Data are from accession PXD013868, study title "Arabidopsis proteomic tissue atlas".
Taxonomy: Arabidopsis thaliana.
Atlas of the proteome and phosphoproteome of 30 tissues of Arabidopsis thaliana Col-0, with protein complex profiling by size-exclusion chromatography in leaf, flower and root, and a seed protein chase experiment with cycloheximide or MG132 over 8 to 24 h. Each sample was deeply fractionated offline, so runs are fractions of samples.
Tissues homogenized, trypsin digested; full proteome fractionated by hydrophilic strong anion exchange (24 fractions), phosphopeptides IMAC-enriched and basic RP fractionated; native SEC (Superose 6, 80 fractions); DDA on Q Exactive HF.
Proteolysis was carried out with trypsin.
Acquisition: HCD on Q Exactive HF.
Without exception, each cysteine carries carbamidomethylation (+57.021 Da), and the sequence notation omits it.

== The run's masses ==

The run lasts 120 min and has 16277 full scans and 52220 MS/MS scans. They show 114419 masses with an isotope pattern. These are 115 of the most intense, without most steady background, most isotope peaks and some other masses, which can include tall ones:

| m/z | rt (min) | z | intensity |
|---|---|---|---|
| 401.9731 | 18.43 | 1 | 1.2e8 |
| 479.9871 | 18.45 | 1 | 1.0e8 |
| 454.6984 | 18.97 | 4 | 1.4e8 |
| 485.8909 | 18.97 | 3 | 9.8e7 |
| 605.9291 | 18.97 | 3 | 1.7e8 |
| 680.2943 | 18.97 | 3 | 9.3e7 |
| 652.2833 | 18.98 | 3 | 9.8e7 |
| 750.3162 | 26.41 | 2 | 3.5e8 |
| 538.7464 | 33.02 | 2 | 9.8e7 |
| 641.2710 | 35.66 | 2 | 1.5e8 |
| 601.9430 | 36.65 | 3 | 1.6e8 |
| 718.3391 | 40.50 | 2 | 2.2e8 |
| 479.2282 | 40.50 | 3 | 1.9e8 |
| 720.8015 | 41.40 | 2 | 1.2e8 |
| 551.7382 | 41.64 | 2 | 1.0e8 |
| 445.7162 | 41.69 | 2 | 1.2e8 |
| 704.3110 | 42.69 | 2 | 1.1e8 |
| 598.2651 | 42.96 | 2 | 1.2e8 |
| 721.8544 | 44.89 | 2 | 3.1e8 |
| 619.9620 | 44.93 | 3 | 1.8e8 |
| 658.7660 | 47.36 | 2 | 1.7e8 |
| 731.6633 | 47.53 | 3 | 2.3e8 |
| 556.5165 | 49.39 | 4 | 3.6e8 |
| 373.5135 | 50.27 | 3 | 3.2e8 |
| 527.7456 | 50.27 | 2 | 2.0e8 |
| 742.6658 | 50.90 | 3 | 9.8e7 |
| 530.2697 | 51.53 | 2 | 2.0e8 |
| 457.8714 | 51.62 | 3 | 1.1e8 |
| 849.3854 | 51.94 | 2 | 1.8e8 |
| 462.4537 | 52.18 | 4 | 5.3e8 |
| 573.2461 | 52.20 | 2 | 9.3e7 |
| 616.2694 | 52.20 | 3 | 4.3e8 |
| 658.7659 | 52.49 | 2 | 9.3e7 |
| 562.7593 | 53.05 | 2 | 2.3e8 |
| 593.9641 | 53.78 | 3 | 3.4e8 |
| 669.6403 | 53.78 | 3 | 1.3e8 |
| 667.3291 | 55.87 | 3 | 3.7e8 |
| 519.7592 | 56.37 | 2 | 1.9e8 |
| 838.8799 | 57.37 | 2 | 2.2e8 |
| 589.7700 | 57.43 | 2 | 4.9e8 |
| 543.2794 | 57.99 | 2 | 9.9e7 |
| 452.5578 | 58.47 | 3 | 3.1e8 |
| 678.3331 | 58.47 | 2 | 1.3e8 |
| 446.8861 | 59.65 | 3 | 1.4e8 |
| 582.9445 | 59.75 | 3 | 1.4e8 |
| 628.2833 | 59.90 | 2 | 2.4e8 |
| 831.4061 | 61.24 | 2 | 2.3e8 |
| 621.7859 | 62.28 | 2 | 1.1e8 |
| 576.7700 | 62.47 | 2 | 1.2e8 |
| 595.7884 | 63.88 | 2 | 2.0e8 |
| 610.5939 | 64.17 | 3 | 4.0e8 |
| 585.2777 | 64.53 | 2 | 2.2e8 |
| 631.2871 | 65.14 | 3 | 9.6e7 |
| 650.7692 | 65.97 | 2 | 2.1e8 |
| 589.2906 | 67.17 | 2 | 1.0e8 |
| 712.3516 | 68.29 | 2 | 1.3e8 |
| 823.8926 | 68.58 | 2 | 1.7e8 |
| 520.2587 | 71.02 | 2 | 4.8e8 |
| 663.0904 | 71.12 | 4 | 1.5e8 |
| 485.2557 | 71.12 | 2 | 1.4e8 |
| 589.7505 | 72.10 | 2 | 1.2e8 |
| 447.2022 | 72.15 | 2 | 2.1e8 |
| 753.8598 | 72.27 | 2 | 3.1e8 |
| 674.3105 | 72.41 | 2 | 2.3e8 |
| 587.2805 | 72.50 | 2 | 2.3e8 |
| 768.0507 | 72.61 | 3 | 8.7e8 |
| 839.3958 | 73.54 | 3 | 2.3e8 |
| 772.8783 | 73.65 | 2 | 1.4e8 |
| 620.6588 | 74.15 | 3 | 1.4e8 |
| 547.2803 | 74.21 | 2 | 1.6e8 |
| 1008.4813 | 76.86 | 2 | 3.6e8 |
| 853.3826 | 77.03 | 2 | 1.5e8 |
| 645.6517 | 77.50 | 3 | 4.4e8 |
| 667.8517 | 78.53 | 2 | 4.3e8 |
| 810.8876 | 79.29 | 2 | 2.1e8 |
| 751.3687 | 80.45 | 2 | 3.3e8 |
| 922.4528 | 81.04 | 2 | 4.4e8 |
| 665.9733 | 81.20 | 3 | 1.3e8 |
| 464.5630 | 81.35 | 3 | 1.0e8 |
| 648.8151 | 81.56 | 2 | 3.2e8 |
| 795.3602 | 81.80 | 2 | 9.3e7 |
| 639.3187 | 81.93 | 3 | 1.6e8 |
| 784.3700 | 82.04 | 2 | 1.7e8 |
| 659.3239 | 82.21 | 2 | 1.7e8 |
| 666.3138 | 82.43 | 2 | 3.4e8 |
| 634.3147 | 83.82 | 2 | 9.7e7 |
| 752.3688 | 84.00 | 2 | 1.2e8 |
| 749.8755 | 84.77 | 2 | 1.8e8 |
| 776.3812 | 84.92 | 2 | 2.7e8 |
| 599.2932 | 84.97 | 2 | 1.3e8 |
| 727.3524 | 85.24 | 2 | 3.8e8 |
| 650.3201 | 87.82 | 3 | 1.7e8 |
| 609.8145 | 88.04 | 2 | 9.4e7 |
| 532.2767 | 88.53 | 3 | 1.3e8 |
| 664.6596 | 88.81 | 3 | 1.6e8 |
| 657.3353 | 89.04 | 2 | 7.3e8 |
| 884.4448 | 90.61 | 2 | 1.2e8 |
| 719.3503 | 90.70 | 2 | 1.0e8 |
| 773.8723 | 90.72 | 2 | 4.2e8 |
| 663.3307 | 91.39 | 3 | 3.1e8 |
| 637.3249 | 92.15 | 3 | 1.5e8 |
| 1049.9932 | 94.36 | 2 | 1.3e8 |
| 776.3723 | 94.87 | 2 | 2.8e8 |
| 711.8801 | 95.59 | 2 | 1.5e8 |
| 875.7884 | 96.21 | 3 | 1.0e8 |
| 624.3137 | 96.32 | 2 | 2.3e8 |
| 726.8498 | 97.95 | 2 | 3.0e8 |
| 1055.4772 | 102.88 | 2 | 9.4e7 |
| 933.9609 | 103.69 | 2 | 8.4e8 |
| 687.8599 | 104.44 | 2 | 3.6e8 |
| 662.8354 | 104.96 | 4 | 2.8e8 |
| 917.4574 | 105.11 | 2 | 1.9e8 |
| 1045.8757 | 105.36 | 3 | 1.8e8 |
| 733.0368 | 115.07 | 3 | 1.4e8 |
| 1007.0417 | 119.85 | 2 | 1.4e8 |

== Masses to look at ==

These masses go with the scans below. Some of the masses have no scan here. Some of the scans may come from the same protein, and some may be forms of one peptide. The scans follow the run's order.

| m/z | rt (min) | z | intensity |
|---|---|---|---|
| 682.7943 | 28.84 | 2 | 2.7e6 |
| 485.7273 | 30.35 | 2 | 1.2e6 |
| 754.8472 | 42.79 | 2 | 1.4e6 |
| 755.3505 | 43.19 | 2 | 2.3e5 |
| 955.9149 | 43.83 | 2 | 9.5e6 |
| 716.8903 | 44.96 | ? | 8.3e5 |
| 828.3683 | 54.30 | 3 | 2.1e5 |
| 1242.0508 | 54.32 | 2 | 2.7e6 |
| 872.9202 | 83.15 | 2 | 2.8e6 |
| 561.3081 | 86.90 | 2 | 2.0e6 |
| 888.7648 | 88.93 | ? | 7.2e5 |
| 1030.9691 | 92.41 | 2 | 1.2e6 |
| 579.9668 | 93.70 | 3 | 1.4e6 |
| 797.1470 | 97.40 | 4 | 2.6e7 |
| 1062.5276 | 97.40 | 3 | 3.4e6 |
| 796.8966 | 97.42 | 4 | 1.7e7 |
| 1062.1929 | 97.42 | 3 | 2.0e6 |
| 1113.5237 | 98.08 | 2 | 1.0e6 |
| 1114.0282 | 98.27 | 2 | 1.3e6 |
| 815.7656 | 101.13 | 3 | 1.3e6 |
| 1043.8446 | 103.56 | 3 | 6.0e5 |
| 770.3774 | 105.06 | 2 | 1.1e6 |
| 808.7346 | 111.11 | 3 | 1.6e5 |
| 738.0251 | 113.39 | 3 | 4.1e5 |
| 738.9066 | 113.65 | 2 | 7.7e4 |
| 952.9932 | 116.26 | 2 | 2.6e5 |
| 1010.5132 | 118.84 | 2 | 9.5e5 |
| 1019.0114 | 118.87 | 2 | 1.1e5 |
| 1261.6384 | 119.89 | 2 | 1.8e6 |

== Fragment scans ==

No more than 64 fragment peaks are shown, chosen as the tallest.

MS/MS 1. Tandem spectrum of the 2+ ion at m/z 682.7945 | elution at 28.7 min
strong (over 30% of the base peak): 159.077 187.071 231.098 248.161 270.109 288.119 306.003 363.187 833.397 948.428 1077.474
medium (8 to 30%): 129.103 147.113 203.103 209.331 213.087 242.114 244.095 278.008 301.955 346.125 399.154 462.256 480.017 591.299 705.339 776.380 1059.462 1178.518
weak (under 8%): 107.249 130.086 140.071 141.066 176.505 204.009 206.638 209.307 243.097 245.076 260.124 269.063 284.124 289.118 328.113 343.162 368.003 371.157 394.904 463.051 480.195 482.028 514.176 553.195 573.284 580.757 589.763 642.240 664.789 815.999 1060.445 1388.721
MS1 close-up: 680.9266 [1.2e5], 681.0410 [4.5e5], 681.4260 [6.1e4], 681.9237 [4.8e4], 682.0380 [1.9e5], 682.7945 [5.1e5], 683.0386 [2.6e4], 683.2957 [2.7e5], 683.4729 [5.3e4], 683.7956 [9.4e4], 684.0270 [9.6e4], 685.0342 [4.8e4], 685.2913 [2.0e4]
Peptide matches:
1. DATEDGANEVDTK - very strong
Source protein: UPF0496 protein At3g28290 (At3g28290, P0DI78)
Peak annotations:
- 948.428: y9
- 187.071: b2
- 159.077: a2
- 833.397: y8
- 248.161: y2
- 270.109: b3-18
- 231.098: int. TE
- 288.119: b3
- 363.187: y3
- 1077.474: y10
- 705.339: y6
- 399.154: b4-18
- 203.103: int. TE-28
- 346.125: int. TED
- 462.256: y4
- 213.087: int. TE-18
- 776.380: y7
- 1059.462: y10-18
- 591.299: y5
- 129.103: y1-18
- 147.113: y1
- 1178.518: y11
- 244.095: int. NE
- 514.176: b5-18
- 580.757: y11-18^2
- 260.124: a3
- 589.763: y11^2
- 245.076: int. ED
- 642.240: b7-18
- 130.086: y1-17
- 328.113: int. TED-18
- 343.162: int. NEV
- 1060.445: y10-17
- 573.284: y5-18

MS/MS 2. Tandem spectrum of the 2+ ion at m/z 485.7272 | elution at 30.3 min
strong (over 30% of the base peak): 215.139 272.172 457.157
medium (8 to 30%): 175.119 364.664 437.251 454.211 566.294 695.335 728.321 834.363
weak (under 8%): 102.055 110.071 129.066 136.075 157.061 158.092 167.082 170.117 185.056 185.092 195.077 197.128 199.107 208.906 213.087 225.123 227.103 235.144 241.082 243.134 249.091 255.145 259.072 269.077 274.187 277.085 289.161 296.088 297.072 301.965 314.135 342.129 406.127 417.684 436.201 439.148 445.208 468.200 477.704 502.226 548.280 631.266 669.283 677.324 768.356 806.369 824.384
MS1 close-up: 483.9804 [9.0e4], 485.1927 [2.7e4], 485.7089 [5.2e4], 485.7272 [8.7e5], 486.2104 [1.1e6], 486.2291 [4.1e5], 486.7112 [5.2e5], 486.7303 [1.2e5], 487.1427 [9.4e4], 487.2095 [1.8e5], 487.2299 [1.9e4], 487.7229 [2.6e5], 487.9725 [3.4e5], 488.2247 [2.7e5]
Peptide matches:
1. EIPEDDPR - very strong
Source protein: Pentatricopeptide repeat-containing protein At4g35850, mitochondrial (At4g35850, Q8VYR5)
Peak annotations:
- 272.172: y2
- 457.157: int. PEDD
- 215.139: a2
- 728.321: y6
- 175.119: y1
- 364.664: y6^2
- 227.103: int. PE
- 824.384: y7-17
- 342.129: int. PED
- 185.092: int. DP-28
- 631.266: y5
- 243.134: b2
- 199.107: int. PE-28
- 502.226: y4
- 225.123: b2-18
- 213.087: int. DP
- 102.055: a1
- 255.145: y2-17
- 158.092: y1-17
Looks chimeric with: M(ox)EEEYVR/2 at m/z 486.21, with y2 274.187, b2 277.085, b3 406.127, y3 437.251, y4 566.294, y5 695.335

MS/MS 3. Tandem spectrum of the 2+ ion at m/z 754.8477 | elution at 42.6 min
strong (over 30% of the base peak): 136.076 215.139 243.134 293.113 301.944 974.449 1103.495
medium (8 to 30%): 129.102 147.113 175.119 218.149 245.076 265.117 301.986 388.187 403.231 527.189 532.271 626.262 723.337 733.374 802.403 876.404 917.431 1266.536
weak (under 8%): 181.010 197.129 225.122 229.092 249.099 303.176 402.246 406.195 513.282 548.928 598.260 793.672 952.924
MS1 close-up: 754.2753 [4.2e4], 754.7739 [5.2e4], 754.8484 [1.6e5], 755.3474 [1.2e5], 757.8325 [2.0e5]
Peptide matches:
1. ELYEGDGNVEGGAAK - very strong
Source protein: Probable LRR receptor-like serine/threonine-protein kinase RFK1 (RKF1, Q9FXF2)
Peak annotations:
- 136.076: Y immonium
- 974.449: y11
- 243.134: b2
- 215.139: a2
- 293.113: int. YE
- 1103.495: y12
- 802.403: y9
- 403.231: y5
- 532.271: y6
- 265.117: int. YE-28
- 388.187: b3-18
- 1266.536: y13
- 917.431: y10
- 129.102: y1-18
- 147.113: y1
- 218.149: y2
- 225.122: b2-18
- 406.195: b3

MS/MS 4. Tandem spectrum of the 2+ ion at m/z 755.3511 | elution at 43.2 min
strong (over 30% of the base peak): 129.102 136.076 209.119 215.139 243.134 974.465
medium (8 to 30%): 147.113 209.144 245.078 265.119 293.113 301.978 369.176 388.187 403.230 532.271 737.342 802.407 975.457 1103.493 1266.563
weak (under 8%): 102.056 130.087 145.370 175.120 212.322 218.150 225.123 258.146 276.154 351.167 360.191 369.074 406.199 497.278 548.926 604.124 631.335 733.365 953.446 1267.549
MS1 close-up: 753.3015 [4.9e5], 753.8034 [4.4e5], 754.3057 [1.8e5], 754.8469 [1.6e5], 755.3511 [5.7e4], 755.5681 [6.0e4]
Peptide matches:
1. ELYEGDGNVEGGAAK at M+1 - very strong
Source protein: Probable LRR receptor-like serine/threonine-protein kinase RFK1 (RKF1, Q9FXF2)
Peak annotations:
- 136.076: Y immonium
- 215.139: a2
- 974.465: y11
- 243.134: b2
- 129.102: y1-18
- 1103.493: y12
- 293.113: int. YE
- 403.230: y5
- 265.119: int. YE-28
- 532.271: y6
- 147.113: y1
- 388.187: b3-18
- 802.407: y9
- 1266.563: y13
- 130.087: y1-17
- 225.123: b2-18
- 102.056: a1
- 631.335: y7
- 406.199: b3
- 218.150: y2

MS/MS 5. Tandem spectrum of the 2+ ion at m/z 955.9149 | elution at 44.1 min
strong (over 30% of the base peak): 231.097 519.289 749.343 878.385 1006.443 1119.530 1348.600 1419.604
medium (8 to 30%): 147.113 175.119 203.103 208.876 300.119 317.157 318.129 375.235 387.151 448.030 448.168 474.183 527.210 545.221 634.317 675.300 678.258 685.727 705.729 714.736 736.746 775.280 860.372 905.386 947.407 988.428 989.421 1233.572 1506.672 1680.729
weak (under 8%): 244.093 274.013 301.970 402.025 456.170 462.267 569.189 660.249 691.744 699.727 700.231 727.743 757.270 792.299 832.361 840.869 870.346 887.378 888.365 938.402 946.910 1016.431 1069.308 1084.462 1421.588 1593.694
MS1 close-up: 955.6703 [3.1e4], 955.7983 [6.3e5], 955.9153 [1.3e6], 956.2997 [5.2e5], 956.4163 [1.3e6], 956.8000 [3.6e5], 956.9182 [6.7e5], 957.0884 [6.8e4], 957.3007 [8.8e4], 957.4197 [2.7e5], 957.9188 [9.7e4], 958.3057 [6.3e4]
Peptide matches:
1. TESSSADNIQEDDGSSLR - very strong
Source protein: At5g04420 (T32M21_20, Q9LZ83)
Peak annotations:
- 1006.443: y9
- 878.385: y8
- 231.097: b2
- 1348.600: y12
- 519.289: y5
- 749.343: y7
- 1119.530: y10
- 1233.572: y11
- 203.103: a2
- 634.317: y6
- 318.129: b3
- 989.421: y9-17
- 375.235: y3
- 905.386: b9
- 988.428: y9-18
- 175.119: y1
- 387.151: b4-18
- 1506.672: y14
- 545.221: b6-18
- 775.280: b8-17
- 947.407: p-17^2
- 300.119: b3-18
- 1680.729: y16
- 474.183: b5-18
- 860.372: y8-18
- 678.258: b7
- 887.378: b9-18
- 660.249: b7-18
- 1593.694: y15
- 946.910: p-18^2
- 462.267: y4
- 888.365: b9-17
- 792.299: b8
- 840.869: y16^2
- 832.361: y16-17^2

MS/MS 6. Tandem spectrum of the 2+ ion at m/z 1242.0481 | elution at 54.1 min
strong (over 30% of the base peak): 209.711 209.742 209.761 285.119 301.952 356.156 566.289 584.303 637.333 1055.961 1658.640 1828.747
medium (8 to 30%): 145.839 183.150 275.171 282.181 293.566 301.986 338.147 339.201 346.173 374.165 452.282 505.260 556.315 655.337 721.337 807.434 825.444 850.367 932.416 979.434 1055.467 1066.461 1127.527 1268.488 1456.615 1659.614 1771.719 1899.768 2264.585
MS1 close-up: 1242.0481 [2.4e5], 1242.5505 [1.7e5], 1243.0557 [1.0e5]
Peptide matches:
1. ASGSAPIAGLSDTSSDSEESETEQK - very strong
Source protein: Pleckstrin homology (PH) domain-containing protein (DL4605C, F4JNE2)
Peak annotations:
- 1828.747: y17
- 1658.640: y15
- 285.119: b4-18
- 356.156: b5-18
- 584.303: b7
- 637.333: b8-18
- 566.289: b7-18
- 721.337: y6
- 374.165: b5
- 282.181: int. API
- 1899.768: y18
- 825.444: b10
- 850.367: y7
- 655.337: b8
- 505.260: y4
- 1055.467: y20^2
- 1771.719: y16
- 1066.461: y9
- 275.171: y2
- 1456.615: y13
- 1268.488: y11
- 979.434: y8
- 452.282: int. PIAGL
- 807.434: b10-18
- 346.173: a5
- 339.201: int. PIAG

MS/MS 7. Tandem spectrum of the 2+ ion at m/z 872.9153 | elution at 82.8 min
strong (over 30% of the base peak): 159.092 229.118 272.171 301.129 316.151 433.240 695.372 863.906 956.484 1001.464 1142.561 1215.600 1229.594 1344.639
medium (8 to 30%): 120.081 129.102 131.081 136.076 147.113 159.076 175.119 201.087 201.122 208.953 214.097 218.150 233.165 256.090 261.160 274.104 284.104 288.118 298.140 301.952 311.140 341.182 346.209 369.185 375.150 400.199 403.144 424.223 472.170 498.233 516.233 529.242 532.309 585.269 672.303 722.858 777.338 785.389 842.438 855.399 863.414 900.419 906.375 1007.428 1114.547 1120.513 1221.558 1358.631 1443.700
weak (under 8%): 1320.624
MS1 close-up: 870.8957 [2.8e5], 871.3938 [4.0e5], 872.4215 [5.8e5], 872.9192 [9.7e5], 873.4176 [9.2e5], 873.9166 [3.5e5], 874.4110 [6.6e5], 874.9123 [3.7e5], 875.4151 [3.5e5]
Peptide matches:
1. IDSAESWNFYVSQAK - very strong
Source protein: Thioredoxin-like protein CXXS1 (CXXS1, Q8LDI5)
Peak annotations:
- 433.240: y4
- 1229.594: y10
- 956.484: y8
- 1142.561: y9
- 695.372: y6
- 159.092: W immonium
- 229.118: b2
- 316.151: b3
- 863.906: p-18^2
- 532.309: y5
- 842.438: y7
- 403.144: int. DSAE
- 1358.631: y11
- 298.140: b3-18
- 218.150: y2
- 201.122: a2
- 136.076: Y immonium
- 288.118: int. SAE
- 516.233: b5
- 129.102: y1-18
- 375.150: int. SAES
- 147.113: y1
- 120.081: F immonium
- 274.104: int. DSA
- 346.209: y3
Looks chimeric with: WNVETLTDLSSEGHR/2 at m/z 872.42, with y1 175.119, b2 301.129, b3 400.199, b4 529.242, y6 672.303, y7 785.389, y8 900.419, y9 1001.464, y10 1114.547, y11 1215.600, y12 1344.639, y13 1443.700

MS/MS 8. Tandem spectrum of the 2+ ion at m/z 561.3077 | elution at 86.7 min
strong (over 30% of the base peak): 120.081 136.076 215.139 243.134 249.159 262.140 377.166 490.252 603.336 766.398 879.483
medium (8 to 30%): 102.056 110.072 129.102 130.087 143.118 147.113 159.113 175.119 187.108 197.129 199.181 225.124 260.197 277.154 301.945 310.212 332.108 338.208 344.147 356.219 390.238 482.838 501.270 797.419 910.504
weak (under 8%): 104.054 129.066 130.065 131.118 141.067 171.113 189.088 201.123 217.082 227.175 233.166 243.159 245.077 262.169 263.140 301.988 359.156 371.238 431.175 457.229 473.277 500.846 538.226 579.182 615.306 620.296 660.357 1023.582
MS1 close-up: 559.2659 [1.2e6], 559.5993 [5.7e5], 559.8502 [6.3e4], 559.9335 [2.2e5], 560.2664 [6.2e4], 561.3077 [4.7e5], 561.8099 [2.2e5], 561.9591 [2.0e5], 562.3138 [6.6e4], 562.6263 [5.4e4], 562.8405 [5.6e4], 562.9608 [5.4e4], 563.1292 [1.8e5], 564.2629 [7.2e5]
Peptide matches:
1. ELLYLIDDK - very strong
Source protein: GTP-binding protein At3g49725, chloroplastic (At3g49725, Q0WTB4)
Peak annotations:
- 136.076: Y immonium
- 215.139: a2
- 603.336: y5
- 766.398: y6
- 490.252: y4
- 377.166: y3
- 243.134: b2
- 262.140: y2
- 879.483: y7
- 249.159: int. LY-28
- 277.154: int. LY
- 147.113: y1
- 129.102: y1-18
- 338.208: b3-18
- 102.056: a1
- 390.238: int. LLY
- 130.087: y1-17
- 225.124: b2-18
- 356.219: b3
- 199.181: int. LL-28
- 501.270: b4-18
- 344.147: int. IDD
- 227.175: int. LL
- 457.229: int. LIDD
- 359.156: y3-18
Looks chimeric with: VSEDVMLLHGDLDLK/3 at m/z 561.96, with b2 187.108, y2 260.197, b4 431.175, y6 660.357, y7 797.419, y8 910.504, y9 1023.582

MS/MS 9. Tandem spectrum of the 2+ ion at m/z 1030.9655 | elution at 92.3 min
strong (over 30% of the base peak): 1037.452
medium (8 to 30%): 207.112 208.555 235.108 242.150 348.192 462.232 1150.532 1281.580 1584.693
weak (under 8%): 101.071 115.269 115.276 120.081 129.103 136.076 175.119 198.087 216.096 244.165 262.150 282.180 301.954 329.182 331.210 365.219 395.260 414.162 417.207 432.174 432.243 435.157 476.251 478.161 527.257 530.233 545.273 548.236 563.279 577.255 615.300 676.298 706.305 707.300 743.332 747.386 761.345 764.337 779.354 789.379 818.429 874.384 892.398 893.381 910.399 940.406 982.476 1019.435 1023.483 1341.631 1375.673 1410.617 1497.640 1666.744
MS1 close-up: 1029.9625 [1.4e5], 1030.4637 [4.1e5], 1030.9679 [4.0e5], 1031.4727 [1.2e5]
Peptide matches:
1. SFIQSSEMLPSFEDAESR at M+1 - very strong
Source protein: Pleckstrin homology (PH) domain-containing protein (DL4605C, F4JNE2)
Peak annotations:
- 1037.452: y9
- 1150.532: y10
- 235.108: b2
- 1281.580: y11
- 207.112: a2
- 1584.693: y14
- 348.192: b3
- 242.150: int. IQ
- 462.232: y4
- 262.150: y2
- 1497.640: y13
- 1410.617: y12
- 910.399: b8
- 476.251: b4
- 892.398: b8-18
- 779.354: b7
- 761.345: b7-18
- 563.279: b5
- 175.119: y1
- 577.255: y5
- 120.081: F immonium
- 545.273: b5-18
- 216.096: int. QS
- 940.406: y8
- 1019.435: y9-18
- 435.157: int. SSEM
- 1023.483: b9
- 329.182: int. IQS
- 101.071: Q immonium
- 893.381: b8-17
- 432.174: int. QSSE
- 706.305: y6
- 198.087: int. QS-18

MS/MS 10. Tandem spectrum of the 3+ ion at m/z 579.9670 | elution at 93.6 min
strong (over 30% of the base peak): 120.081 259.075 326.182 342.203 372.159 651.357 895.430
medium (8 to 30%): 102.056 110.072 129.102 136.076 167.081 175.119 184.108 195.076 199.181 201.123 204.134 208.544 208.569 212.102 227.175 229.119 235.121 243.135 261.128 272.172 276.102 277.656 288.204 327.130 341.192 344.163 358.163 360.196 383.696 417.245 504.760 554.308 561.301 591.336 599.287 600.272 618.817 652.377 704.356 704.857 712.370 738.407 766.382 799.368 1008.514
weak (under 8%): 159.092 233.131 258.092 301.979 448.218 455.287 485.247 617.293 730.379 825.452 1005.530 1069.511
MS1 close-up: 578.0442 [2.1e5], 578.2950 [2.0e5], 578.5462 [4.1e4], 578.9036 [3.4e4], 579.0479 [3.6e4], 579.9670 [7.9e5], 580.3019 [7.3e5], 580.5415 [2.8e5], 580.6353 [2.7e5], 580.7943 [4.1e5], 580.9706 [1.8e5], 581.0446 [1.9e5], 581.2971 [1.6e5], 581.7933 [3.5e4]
Peptide matches:
1. QM(ox)LLDLLEDPHEIR - very strong
Source protein: Magnesium transporter MRS2-11, chloroplastic (MRS2-11, Q058N4)
Peak annotations:
- 651.357: y5
- 326.182: y5^2
- 259.075: b2-17
- 372.159: b3-17
- 342.203: int. LLD
- 895.430: y7
- 288.204: y2
- 766.382: y6
- 201.123: int. LD-28
- 229.119: int. LD
- 277.656: y4^2
- 554.308: y4
- 417.245: y3
- 199.181: int. LL-28
- 712.370: b6-18
- 1008.514: y8
- 175.119: y1
- 110.072: H immonium
- 599.287: b5-18
- 227.175: int. LL
- 212.102: b2-64
- 261.128: int. M(ox)L
- 600.272: b5-17
- 504.760: y8^2
- 243.135: int. LE
- 235.121: int. PH
- 276.102: b2
- 618.817: y10^2
- 102.056: E immonium
- 383.696: y6^2
- 561.301: y9^2
- 358.163: int. LED
- 455.287: int. LLDL
- 730.379: b6
- 258.092: b2-18
- 485.247: b4-17
- 617.293: b5
- 825.452: b7-18
- 448.218: y7^2
- 233.131: int. M(ox)L-28

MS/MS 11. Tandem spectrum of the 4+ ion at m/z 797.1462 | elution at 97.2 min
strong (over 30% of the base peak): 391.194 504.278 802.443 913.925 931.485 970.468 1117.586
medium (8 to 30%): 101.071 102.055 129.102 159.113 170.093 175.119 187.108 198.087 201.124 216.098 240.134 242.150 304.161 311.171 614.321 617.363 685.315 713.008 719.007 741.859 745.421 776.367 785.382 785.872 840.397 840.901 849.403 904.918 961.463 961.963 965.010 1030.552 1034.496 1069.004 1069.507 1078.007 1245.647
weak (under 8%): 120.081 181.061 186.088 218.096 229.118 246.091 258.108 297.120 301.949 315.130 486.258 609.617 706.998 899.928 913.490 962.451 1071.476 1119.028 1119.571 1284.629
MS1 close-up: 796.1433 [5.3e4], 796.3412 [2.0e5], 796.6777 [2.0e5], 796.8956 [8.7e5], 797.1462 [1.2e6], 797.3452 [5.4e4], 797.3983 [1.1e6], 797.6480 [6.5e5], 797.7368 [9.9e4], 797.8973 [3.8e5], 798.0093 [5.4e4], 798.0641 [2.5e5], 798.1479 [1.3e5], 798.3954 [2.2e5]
Peptide matches:
1. EKIDEVNSSHTELSQELQSVEGQLISER at M+1 - very strong
Source protein: At5g04420 (T32M21_20, Q9LZ83)
Peak annotations:
- 931.485: y8
- 913.925: b16^2
- 391.194: y3
- 802.443: y7
- 504.278: y4
- 1117.586: y10
- 970.468: b17^2
- 617.363: y5
- 1069.507: b19-17^2
- 849.403: b15^2
- 1030.552: y9
- 198.087: int. SQ-18
- 1069.004: b19-18^2
- 904.918: b16-18^2
- 175.119: y1
- 101.071: Q immonium
- 785.382: b14^2
- 745.421: y6
- 741.859: b13^2
- 159.113: int. SV-28
- 1034.496: b18^2
- 240.134: b2-18
- 840.901: b15-18^2 isotope
- 242.150: int. LQ
- 1245.647: y11
- 102.055: a1
- 216.098: int. SQ
- 187.108: int. SV
- 614.321: y11-18^2
- 961.963: b17-18^2 isotope
- 719.007: b19^3
- 304.161: y2
- 776.367: b14-18^2
- 840.397: b15-18^2
- 1078.007: b19^2
- 201.124: int. LS
- 685.315: b12^2
- 961.463: b17-18^2
- 609.617: b16^3
- 297.120: int. EGQ-18
- 186.088: int. GQ
- 1119.028: b20-17^2
- 229.118: int. ID
- 315.130: int. EGQ
- 258.108: int. QE
- 486.258: b4

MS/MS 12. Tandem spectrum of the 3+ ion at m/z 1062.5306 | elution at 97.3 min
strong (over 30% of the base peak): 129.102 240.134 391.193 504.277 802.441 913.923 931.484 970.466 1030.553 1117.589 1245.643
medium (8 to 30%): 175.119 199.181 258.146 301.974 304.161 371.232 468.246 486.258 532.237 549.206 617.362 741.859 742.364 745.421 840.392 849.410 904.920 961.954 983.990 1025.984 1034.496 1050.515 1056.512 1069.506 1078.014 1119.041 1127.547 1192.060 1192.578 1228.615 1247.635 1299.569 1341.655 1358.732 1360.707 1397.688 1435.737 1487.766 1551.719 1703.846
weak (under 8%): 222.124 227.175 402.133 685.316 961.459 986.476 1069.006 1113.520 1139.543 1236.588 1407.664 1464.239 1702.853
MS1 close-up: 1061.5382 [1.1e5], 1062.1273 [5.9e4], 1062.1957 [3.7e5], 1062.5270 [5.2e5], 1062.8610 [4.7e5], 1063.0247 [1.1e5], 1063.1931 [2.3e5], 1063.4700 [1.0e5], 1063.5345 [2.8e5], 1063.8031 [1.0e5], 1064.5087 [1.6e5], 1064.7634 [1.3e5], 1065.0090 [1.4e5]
Peptide matches:
1. EKIDEVNSSHTELSQELQSVEGQLISER at M+1 - very strong
Source protein: At5g04420 (T32M21_20, Q9LZ83)
Peak annotations:
- 931.484: y8
- 1117.589: y10
- 391.193: y3
- 802.441: y7
- 1245.643: y11
- 240.134: b2-18
- 1030.553: y9
- 970.466: b17^2
- 913.923: b16^2
- 504.277: y4
- 1034.496: b18^2
- 175.119: y1
- 1358.732: y12
- 617.362: y5
- 371.232: b3
- 904.920: b16-18^2
- 849.410: b15^2
- 1078.014: b19^2
- 1119.041: b20-17^2
- 1228.615: y11-17
- 1127.547: b20^2
- 1069.506: b19-17^2
- 742.364: b13^2 isotope
- 1487.766: y13
- 1056.512: p-17^3
- 840.392: b15-18^2
- 468.246: b4-18
- 258.146: b2
- 745.421: y6
- 1192.060: b21^2
- 1025.984: b18-17^2
- 961.954: b17-17^2
- 486.258: b4
- 199.181: int. LI-28
- 1397.688: b25^2
- 1341.655: y24-17^2
- 741.859: b13^2
- 1703.846: y15 isotope
- 1551.719: b14-18
- 304.161: y2
- 685.316: b12^2
- 1069.006: b19-18^2
- 961.459: b17-18^2
- 1139.543: b10
- 1407.664: y25^2
- 227.175: int. LI
- 1702.853: y15

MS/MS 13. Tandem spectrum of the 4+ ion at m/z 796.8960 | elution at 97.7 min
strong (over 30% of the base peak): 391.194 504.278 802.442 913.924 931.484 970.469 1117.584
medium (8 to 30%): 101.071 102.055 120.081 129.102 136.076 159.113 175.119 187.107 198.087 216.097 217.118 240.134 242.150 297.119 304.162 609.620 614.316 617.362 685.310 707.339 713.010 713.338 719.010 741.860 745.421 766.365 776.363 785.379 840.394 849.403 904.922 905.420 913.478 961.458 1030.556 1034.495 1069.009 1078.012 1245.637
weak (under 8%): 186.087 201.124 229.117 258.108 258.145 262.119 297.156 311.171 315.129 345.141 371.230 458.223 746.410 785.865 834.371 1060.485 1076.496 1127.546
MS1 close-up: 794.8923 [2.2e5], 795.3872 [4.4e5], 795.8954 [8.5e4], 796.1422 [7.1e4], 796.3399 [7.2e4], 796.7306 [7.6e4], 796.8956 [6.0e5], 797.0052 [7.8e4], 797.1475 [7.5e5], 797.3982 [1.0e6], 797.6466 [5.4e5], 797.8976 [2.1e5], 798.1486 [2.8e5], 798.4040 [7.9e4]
Peptide matches:
1. EKIDEVNSSHTELSQELQSVEGQLISER - very strong
Source protein: At5g04420 (T32M21_20, Q9LZ83)
Peak annotations:
- 931.484: y8
- 913.924: b16^2
- 802.442: y7
- 391.194: y3
- 504.278: y4
- 1117.584: y10
- 970.469: b17^2
- 617.362: y5
- 849.403: b15^2
- 1069.009: b19-18^2
- 198.087: int. SQ-18
- 1030.556: y9
- 159.113: int. SV-28
- 175.119: y1
- 905.420: b16-18^2 isotope
- 102.055: a1
- 101.071: Q immonium
- 741.860: b13^2
- 745.421: y6
- 904.922: b16-18^2
- 785.379: b14^2
- 1034.495: b18^2
- 840.394: b15-18^2
- 187.107: int. SV
- 240.134: b2-18
- 242.150: int. LQ
- 1245.637: y11
- 216.097: int. SQ
- 961.458: b17-18^2
- 304.162: y2
- 609.620: b16^3
- 719.010: b19^3
- 1078.012: b19^2
- 614.316: y11-18^2
- 776.363: b14-18^2
- 297.119: int. EGQ-18
- 685.310: b12^2
- 913.478: y8-18
- 186.087: int. GQ
- 258.108: int. QE
- 315.129: int. EGQ
- 229.117: int. ID
- 371.230: b3
- 201.124: int. LS
- 258.145: b2
- 458.223: b8^2
- 345.141: int. SQE
- 1127.546: b20^2

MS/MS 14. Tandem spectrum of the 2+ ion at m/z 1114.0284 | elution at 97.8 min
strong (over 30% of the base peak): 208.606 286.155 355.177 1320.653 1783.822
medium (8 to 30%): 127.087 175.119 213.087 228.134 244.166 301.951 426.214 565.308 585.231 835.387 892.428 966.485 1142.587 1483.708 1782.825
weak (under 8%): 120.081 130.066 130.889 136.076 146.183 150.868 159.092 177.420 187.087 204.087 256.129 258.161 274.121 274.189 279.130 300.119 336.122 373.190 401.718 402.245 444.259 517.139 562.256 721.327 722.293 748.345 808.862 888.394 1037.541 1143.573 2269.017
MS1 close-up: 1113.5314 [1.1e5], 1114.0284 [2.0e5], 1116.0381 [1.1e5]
Peptide matches:
1. VWSAPDSYPWACQIYQVR at M+1 - very strong
Source protein: Pleckstrin homology (PH) domain-containing protein (DL4605C, F4JNE2)
Peak annotations:
- 1320.653: y10
- 286.155: b2
- 1783.822: y14 isotope
- 355.177: b3-18
- 426.214: b4-18
- 1782.825: y14
- 565.308: y4
- 175.119: y1
- 966.485: y7
- 213.087: int. PD
- 228.134: int. QV
- 1483.708: y11
- 373.190: b3
- 136.076: Y immonium
- 888.394: b8-18
- 300.119: int. PDS
- 402.245: y3
- 159.092: W immonium
- 258.161: a2
- 256.129: int. SAP
- 274.121: int. WS
- 274.189: y2

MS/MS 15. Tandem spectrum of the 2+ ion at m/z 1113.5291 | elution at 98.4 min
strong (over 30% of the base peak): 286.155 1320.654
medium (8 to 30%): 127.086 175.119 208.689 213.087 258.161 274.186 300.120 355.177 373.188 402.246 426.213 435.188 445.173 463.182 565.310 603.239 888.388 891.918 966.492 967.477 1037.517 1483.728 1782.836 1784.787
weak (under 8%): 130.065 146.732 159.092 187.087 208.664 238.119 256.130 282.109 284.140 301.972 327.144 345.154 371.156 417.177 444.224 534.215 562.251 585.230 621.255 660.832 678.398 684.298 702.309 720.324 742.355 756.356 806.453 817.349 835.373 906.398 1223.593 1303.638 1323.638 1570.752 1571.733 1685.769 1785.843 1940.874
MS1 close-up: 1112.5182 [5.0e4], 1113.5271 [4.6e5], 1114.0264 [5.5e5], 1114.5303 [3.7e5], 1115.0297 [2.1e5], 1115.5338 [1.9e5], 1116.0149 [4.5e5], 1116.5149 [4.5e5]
Peptide matches:
1. VWSAPDSYPWACQIYQVR - very strong
Source protein: Pleckstrin homology (PH) domain-containing protein (DL4605C, F4JNE2)
Peak annotations:
- 1320.654: y10
- 286.155: b2
- 355.177: b3-18
- 1782.836: y14
- 426.213: b4-18
- 373.188: b3
- 565.310: y4
- 258.161: a2
- 175.119: y1
- 966.492: y7
- 1037.517: y8
- 891.918: y14^2
- 300.120: int. PDS
- 402.246: y3
- 274.186: y2
- 213.087: int. PD
- 463.182: int. PDSY
- 1483.728: y11
- 888.388: b8-18
- 906.398: b8
- 159.092: W immonium
- 1570.752: y12
- 806.453: y6
- 327.144: int. WSA-18
- 660.832: y10^2
- 1223.593: y9
- 238.119: int. SAP-18
- 282.109: int. PDS-18
- 1940.874: y16
- 371.156: int. SAPD
- 678.398: y5
- 444.224: b4
- 756.356: int. PWACQI
- 1685.769: y13
- 256.130: int. SAP
- 742.355: y11^2
- 345.154: int. WSA
- 1303.638: y10-17
- 284.140: int. PW

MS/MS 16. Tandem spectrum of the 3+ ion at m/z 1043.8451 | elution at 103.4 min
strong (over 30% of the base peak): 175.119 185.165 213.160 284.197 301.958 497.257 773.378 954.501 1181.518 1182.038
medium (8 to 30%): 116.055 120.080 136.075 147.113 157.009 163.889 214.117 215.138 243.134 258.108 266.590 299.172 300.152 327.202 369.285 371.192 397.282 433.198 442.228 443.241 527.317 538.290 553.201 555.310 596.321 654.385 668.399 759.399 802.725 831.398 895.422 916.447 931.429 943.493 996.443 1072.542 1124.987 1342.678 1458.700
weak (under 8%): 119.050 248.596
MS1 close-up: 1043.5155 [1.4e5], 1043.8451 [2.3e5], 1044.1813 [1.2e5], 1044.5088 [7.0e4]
Peptide matches:
1. LVALQEILEECGIGSDASSSDGTLSVGQHR at M+1 - strong
Source protein: TATA-binding protein-associated factor BTAF1 (BTAF1, B5BT18)
Peak annotations:
- 284.197: b3
- 213.160: b2
- 185.165: a2
- 497.257: y4
- 1181.518: y23^2
- 175.119: y1
- 954.501: y9
- 243.134: int. EI
- 654.385: b6
- 371.192: int. LQE
- 1124.987: y22^2
- 258.108: int. QE
- 215.138: int. TL
- 397.282: b4
- 442.228: int. ALQE
- 1458.700: y28^2
- 369.285: a4
- 596.321: y5

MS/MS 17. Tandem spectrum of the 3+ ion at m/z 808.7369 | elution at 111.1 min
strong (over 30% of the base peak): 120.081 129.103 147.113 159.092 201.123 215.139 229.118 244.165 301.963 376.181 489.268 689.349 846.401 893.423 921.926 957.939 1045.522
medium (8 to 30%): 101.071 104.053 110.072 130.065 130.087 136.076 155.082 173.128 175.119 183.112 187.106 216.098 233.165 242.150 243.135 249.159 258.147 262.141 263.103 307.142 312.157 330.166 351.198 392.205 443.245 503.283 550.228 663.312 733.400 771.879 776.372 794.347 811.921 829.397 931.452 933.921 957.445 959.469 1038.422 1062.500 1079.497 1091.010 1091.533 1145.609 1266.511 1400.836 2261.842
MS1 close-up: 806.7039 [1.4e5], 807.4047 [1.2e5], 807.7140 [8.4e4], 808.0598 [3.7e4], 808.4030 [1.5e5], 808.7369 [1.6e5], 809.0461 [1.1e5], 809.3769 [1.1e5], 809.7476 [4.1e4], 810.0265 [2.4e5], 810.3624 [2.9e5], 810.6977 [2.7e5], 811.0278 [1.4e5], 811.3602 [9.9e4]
Peptide matches:
1. DLLAKPEYDVQAWCMLLNDK at M+2 - strong
Source protein: E3 SUMO-protein ligase SIZ1 (SIZ1, Q680Q4)
Peak annotations:
- 201.123: a2
- 129.103: y1-18
- 159.092: W immonium
- 1045.522: b9
- 229.118: b2
- 376.181: y3
- 147.113: y1
- 893.423: y7
- 489.268: y4
- 689.349: y11^2
- 101.071: Q immonium
- 136.076: Y immonium
- 1079.497: y8
- 733.400: y6
- 104.053: M immonium
- 130.087: y1-17
- 262.141: y2

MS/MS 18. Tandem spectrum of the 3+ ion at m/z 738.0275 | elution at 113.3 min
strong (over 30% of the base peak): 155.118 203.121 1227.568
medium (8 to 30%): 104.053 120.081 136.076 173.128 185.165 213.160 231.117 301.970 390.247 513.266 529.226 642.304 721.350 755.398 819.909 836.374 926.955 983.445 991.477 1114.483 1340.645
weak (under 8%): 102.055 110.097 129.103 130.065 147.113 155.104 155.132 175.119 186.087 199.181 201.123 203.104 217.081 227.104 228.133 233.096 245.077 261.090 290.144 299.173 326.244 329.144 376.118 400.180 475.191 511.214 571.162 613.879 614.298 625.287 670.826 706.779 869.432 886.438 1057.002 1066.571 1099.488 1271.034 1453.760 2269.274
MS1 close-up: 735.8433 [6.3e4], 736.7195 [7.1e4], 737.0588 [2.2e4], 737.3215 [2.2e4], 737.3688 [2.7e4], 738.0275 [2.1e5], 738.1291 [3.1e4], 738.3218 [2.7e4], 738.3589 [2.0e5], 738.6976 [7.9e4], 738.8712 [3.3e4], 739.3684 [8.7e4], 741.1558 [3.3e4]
Peptide matches:
1. VMEDVNALILMFDSEDSRK - very strong
Source protein: Pleckstrin homology (PH) domain-containing protein (DL4605C, F4JNE2)
Peak annotations:
- 203.121: a2
- 1227.568: y10
- 231.117: b2
- 1114.483: y9
- 983.445: y8
- 991.477: y17^2
- 1340.645: y11
- 120.081: F immonium
- 721.350: y6
- 390.247: y3
- 836.374: y7
- 926.955: y16^2
- 104.053: M immonium
- 819.909: y14^2
- 299.173: int. NAL
- 129.103: y1-18
- 261.090: int. ME
- 233.096: int. ME-28
- 1453.760: y12
- 147.113: y1
- 245.077: int. ED
- 475.191: b4
- 376.118: int. MED
- 1057.002: y18^2
- 186.087: int. NA
- 670.826: y11^2
- 102.055: E immonium
- 400.180: int. DVNA
- 217.081: int. SE
- 614.298: y10^2
- 329.144: int. DVN
- 869.432: y15^2

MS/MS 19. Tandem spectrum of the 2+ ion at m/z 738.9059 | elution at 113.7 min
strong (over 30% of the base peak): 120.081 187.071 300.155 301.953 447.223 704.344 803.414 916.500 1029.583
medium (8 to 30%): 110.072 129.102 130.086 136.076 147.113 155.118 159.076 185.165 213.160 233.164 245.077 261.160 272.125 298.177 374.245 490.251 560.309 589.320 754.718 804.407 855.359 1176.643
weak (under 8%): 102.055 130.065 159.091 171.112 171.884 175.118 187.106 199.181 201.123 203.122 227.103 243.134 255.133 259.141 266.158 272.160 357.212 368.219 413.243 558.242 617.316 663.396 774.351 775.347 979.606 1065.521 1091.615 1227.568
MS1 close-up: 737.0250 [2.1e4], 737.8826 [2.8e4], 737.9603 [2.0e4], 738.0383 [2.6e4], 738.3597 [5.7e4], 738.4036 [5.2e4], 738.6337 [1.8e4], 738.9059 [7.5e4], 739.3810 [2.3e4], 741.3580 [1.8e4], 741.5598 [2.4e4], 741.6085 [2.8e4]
Peptide matches:
1. DALFLIVDVDEVK at M+1 - very strong
Source protein: Thioredoxin-like protein CXXS1 (CXXS1, Q8LDI5)
Peak annotations:
- 300.155: b3
- 916.500: y8
- 803.414: y7
- 187.071: b2
- 120.081: F immonium
- 1029.583: y9
- 447.223: b4
- 704.344: y6
- 1176.643: y10
- 261.160: int. LF
- 129.102: y1-18
- 147.113: y1
- 560.309: b5
- 233.164: int. LF-28
- 159.076: a2
- 130.086: y1-17
- 185.165: int. IV-28
- 213.160: int. IV
- 490.251: y4
- 245.077: int. DE
- 374.245: int. LFL
- 589.320: y5
- 272.160: a3
- 102.055: E immonium
- 357.212: y3-18

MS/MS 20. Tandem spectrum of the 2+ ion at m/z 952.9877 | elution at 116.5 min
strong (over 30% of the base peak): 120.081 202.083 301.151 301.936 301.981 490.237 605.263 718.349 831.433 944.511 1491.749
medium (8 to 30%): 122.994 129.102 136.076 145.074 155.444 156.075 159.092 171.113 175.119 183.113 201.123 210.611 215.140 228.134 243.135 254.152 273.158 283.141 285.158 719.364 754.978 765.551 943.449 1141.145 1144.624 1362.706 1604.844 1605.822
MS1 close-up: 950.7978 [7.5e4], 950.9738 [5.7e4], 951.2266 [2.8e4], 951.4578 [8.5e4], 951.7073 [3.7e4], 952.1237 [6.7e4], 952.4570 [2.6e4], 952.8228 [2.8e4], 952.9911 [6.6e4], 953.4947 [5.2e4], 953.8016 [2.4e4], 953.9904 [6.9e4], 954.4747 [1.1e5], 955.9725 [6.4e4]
Peptide matches:
1. NSVLEW(diox)SILLIDNSNR - strong
Source protein: Coatomer subunit delta (At5g05010, Q93Y22)
Peak annotations:
- 301.151: b3
- 718.349: y6
- 944.511: y8
- 605.263: y5
- 831.433: y7
- 202.083: b2
- 1491.749: y12
- 490.237: y4
- 283.141: b3-18
- 1144.624: y10
- 175.119: y1
- 1604.844: y13
- 215.140: int. LE-28
- 1362.706: y11
- 943.449: b8-18
- 273.158: a3
- 201.123: int. SI
- 243.135: int. LE
- 159.092: W immonium
- 183.113: int. SI-18

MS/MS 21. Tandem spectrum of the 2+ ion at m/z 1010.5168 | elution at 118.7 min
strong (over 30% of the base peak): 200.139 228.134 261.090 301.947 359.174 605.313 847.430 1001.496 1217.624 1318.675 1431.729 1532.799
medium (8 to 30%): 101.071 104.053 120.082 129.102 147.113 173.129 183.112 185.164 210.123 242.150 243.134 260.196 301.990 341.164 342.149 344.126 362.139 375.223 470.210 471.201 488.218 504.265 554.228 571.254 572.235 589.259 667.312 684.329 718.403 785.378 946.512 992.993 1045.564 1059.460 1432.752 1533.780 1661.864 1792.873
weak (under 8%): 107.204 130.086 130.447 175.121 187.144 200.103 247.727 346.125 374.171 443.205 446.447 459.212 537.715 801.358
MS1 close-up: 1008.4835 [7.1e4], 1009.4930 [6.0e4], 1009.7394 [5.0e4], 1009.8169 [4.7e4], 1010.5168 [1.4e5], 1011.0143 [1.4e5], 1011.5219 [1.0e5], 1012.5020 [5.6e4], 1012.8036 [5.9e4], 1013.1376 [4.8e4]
Peptide matches:
1. QVMETLTGDVVELTEDIK - very strong
Source protein: UPF0496 protein At3g28290 (At3g28290, P0DI78)
Peak annotations:
- 228.134: b2
- 1318.675: y12
- 200.139: a2
- 1217.624: y11
- 847.430: y7
- 1532.799: y14
- 605.313: y5
- 1431.729: y13
- 359.174: b3
- 261.090: int. ME
- 1001.496: p-18^2
- 342.149: b3-17
- 260.196: y2
- 147.113: y1
- 946.512: y8
- 488.218: b4
- 104.053: M immonium
- 504.265: y4
- 470.210: b4-18
- 572.235: b5-17
- 362.139: int. MET
- 589.259: b5
- 210.123: b2-18
- 129.102: y1-18
- 718.403: y6
- 1045.564: y9
- 571.254: b5-18
- 344.126: int. MET-18
- 1661.864: y15
- 684.329: b6-18
- 1792.873: y16
- 785.378: b7-18
- 375.223: y3
- 243.134: int. EL
- 341.164: b3-18
- 101.071: a1
- 130.086: y1-17
- 346.125: int. TED

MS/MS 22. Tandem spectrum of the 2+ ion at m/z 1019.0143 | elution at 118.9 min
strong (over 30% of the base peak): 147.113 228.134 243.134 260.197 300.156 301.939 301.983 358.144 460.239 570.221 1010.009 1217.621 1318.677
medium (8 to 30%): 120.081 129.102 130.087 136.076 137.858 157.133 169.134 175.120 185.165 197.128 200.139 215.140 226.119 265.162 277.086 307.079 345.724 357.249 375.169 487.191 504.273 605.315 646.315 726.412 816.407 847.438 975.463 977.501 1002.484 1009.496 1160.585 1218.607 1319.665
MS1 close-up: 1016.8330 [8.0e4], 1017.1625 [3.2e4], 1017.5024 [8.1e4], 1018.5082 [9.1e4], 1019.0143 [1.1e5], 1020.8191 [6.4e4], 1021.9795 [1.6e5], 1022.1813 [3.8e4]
Peptide matches:
1. QVM(ox)ETLTGDVVELTEDIK at M+1 - very strong
Source protein: UPF0496 protein At3g28290 (At3g28290, P0DI78)
Peak annotations:
- 1318.677: y12
- 1217.621: y11
- 243.134: int. EL
- 358.144: b3-17
- 147.113: y1
- 260.197: y2
- 228.134: b2
- 215.140: int. TL
- 200.139: a2
- 487.191: b4-17
- 197.128: int. TL-18
- 277.086: int. M(ox)E
- 1009.496: p-18^2
- 605.315: y5
- 129.102: y1-18
- 847.438: y7
- 375.169: b3
- 504.273: y4
- 130.087: y1-17

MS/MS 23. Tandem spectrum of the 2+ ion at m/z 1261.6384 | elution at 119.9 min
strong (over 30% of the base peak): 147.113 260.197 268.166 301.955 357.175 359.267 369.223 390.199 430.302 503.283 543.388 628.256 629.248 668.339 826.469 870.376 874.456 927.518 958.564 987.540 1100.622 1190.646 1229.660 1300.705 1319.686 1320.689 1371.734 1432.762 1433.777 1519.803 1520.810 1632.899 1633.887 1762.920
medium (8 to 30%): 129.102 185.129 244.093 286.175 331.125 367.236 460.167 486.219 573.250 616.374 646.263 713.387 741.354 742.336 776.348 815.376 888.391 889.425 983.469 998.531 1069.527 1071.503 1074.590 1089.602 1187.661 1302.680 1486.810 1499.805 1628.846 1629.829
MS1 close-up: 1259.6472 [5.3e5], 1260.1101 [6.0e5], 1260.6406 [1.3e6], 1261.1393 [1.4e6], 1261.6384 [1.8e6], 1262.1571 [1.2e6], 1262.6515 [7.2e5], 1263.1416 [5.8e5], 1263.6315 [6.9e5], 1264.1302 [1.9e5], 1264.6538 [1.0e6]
Peptide matches:
1. SVSENELELSLETMSNDVLAVIK at M+2 - very strong
Source protein: Protein phosphatase methylesterase 1 (At4g10050, A0A654FMS2)
Peak annotations:
- 1520.810: y14 isotope
- 1190.646: y11
- 1519.803: y14
- 1320.689: y12 isotope
- 430.302: y4
- 1319.686: y12
- 260.197: y2
- 958.564: y9
- 628.256: b6-18
- 543.388: y5
- 1433.777: y13 isotope
- 359.267: y3
- 147.113: y1
- 1432.762: y13
- 357.175: int. NEL
- 870.376: b8-18
- 629.248: b6-17
- 1632.899: y15
- 1089.602: y10
- 646.263: b6
- 742.336: b7-17
- 460.167: int. SENE
- 741.354: b7-18
- 331.125: int. SEN
- 888.391: b8
- 983.469: b9-18
- 486.219: int. ENEL
- 129.102: y1-18
- 1071.503: b10-17
- 1302.680: y12-17

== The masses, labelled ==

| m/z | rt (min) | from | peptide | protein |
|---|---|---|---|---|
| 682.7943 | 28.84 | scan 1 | DATEDGANEVDTK | At3g28290 |
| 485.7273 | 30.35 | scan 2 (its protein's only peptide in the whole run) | EIPEDDPR | At4g35850 (rests on one peptide) |
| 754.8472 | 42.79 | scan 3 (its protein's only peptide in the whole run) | ELYEGDGNVEGGAAK | RKF1 (rests on one peptide) |
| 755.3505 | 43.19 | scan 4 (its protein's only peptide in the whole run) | ELYEGDGNVEGGAAK at M+1 | RKF1 (rests on one peptide) |
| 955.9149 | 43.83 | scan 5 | TESSSADNIQEDDGSSLR | At5g04420 (Q9LZ83) |
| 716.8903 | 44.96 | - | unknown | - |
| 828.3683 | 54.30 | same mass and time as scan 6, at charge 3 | ASGSAPIAGLSDTSSDSEESETEQK | Pleckstrin homology (PH) domain-containing protein (F4JNE2) |
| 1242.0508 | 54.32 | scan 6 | ASGSAPIAGLSDTSSDSEESETEQK | Pleckstrin homology (PH) domain-containing protein (F4JNE2) |
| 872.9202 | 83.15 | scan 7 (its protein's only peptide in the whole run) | IDSAESWNFYVSQAK | CXXS1 (rests on one peptide) |
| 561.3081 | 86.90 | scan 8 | ELLYLIDDK | At3g49725 |
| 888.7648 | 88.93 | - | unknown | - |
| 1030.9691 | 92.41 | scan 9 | SFIQSSEMLPSFEDAESR at M+1 | Pleckstrin homology (PH) domain-containing protein (F4JNE2) |
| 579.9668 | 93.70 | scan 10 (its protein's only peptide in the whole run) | QM(ox)LLDLLEDPHEIR | MRS2-11 (rests on one peptide) |
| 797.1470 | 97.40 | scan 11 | EKIDEVNSSHTELSQELQSVEGQLISER at M+1 | At5g04420 (Q9LZ83) |
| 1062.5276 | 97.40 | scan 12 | EKIDEVNSSHTELSQELQSVEGQLISER at M+1 | At5g04420 (Q9LZ83) |
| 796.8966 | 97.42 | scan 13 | EKIDEVNSSHTELSQELQSVEGQLISER | At5g04420 (Q9LZ83) |
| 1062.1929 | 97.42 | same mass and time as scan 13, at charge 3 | EKIDEVNSSHTELSQELQSVEGQLISER | At5g04420 (Q9LZ83) |
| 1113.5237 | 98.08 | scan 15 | VWSAPDSYPWACQIYQVR | Pleckstrin homology (PH) domain-containing protein (F4JNE2) |
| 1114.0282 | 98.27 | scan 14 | VWSAPDSYPWACQIYQVR at M+1 | Pleckstrin homology (PH) domain-containing protein (F4JNE2) |
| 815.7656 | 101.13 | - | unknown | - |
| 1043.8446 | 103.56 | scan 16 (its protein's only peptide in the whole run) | LVALQEILEECGIGSDASSSDGTLSVGQHR at M+1 | BTAF1 (rests on one peptide) |
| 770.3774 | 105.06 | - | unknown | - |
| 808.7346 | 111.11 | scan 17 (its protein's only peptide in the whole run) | DLLAKPEYDVQAWCMLLNDK at M+2 | SIZ1 (rests on one peptide) |
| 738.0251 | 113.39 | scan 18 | VMEDVNALILMFDSEDSRK | Pleckstrin homology (PH) domain-containing protein (F4JNE2) |
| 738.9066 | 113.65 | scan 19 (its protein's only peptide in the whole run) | DALFLIVDVDEVK at M+1 | CXXS1 (rests on one peptide) |
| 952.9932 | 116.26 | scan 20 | NSVLEW(diox)SILLIDNSNR | At5g05010 |
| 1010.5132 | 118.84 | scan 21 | QVMETLTGDVVELTEDIK | At3g28290 |
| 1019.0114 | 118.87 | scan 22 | QVM(ox)ETLTGDVVELTEDIK at M+1 | At3g28290 |
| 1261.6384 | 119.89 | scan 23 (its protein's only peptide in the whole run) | SVSENELELSLETMSNDVLAVIK at M+2 | Protein phosphatase methylesterase 1 (A0A654FMS2) (rests on one peptide) |

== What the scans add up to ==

- Scans 1, 21 and 22: 2 peptides of UPF0496 protein At3g28290 (At3g28290, P0DI78). These scans cover residues 326-356 of its 385 residues.
- Scans 5, 11, 12 and 13: 2 peptides of At5g04420 (T32M21_20, Q9LZ83). These scans cover residues 79-96 and 428-455 of its 514 residues.
- Scans 6, 9, 14, 15 and 18: 4 peptides of Pleckstrin homology (PH) domain-containing protein (DL4605C, F4JNE2). These scans cover residues 880-898, 911-935, 1028-1045 and 4161-4178 of its 4219 residues.
- Scans 7 and 19: 2 peptides of Thioredoxin-like protein CXXS1 (CXXS1, Q8LDI5). These scans cover residues 7-21 and 55-67 of its 118 residues.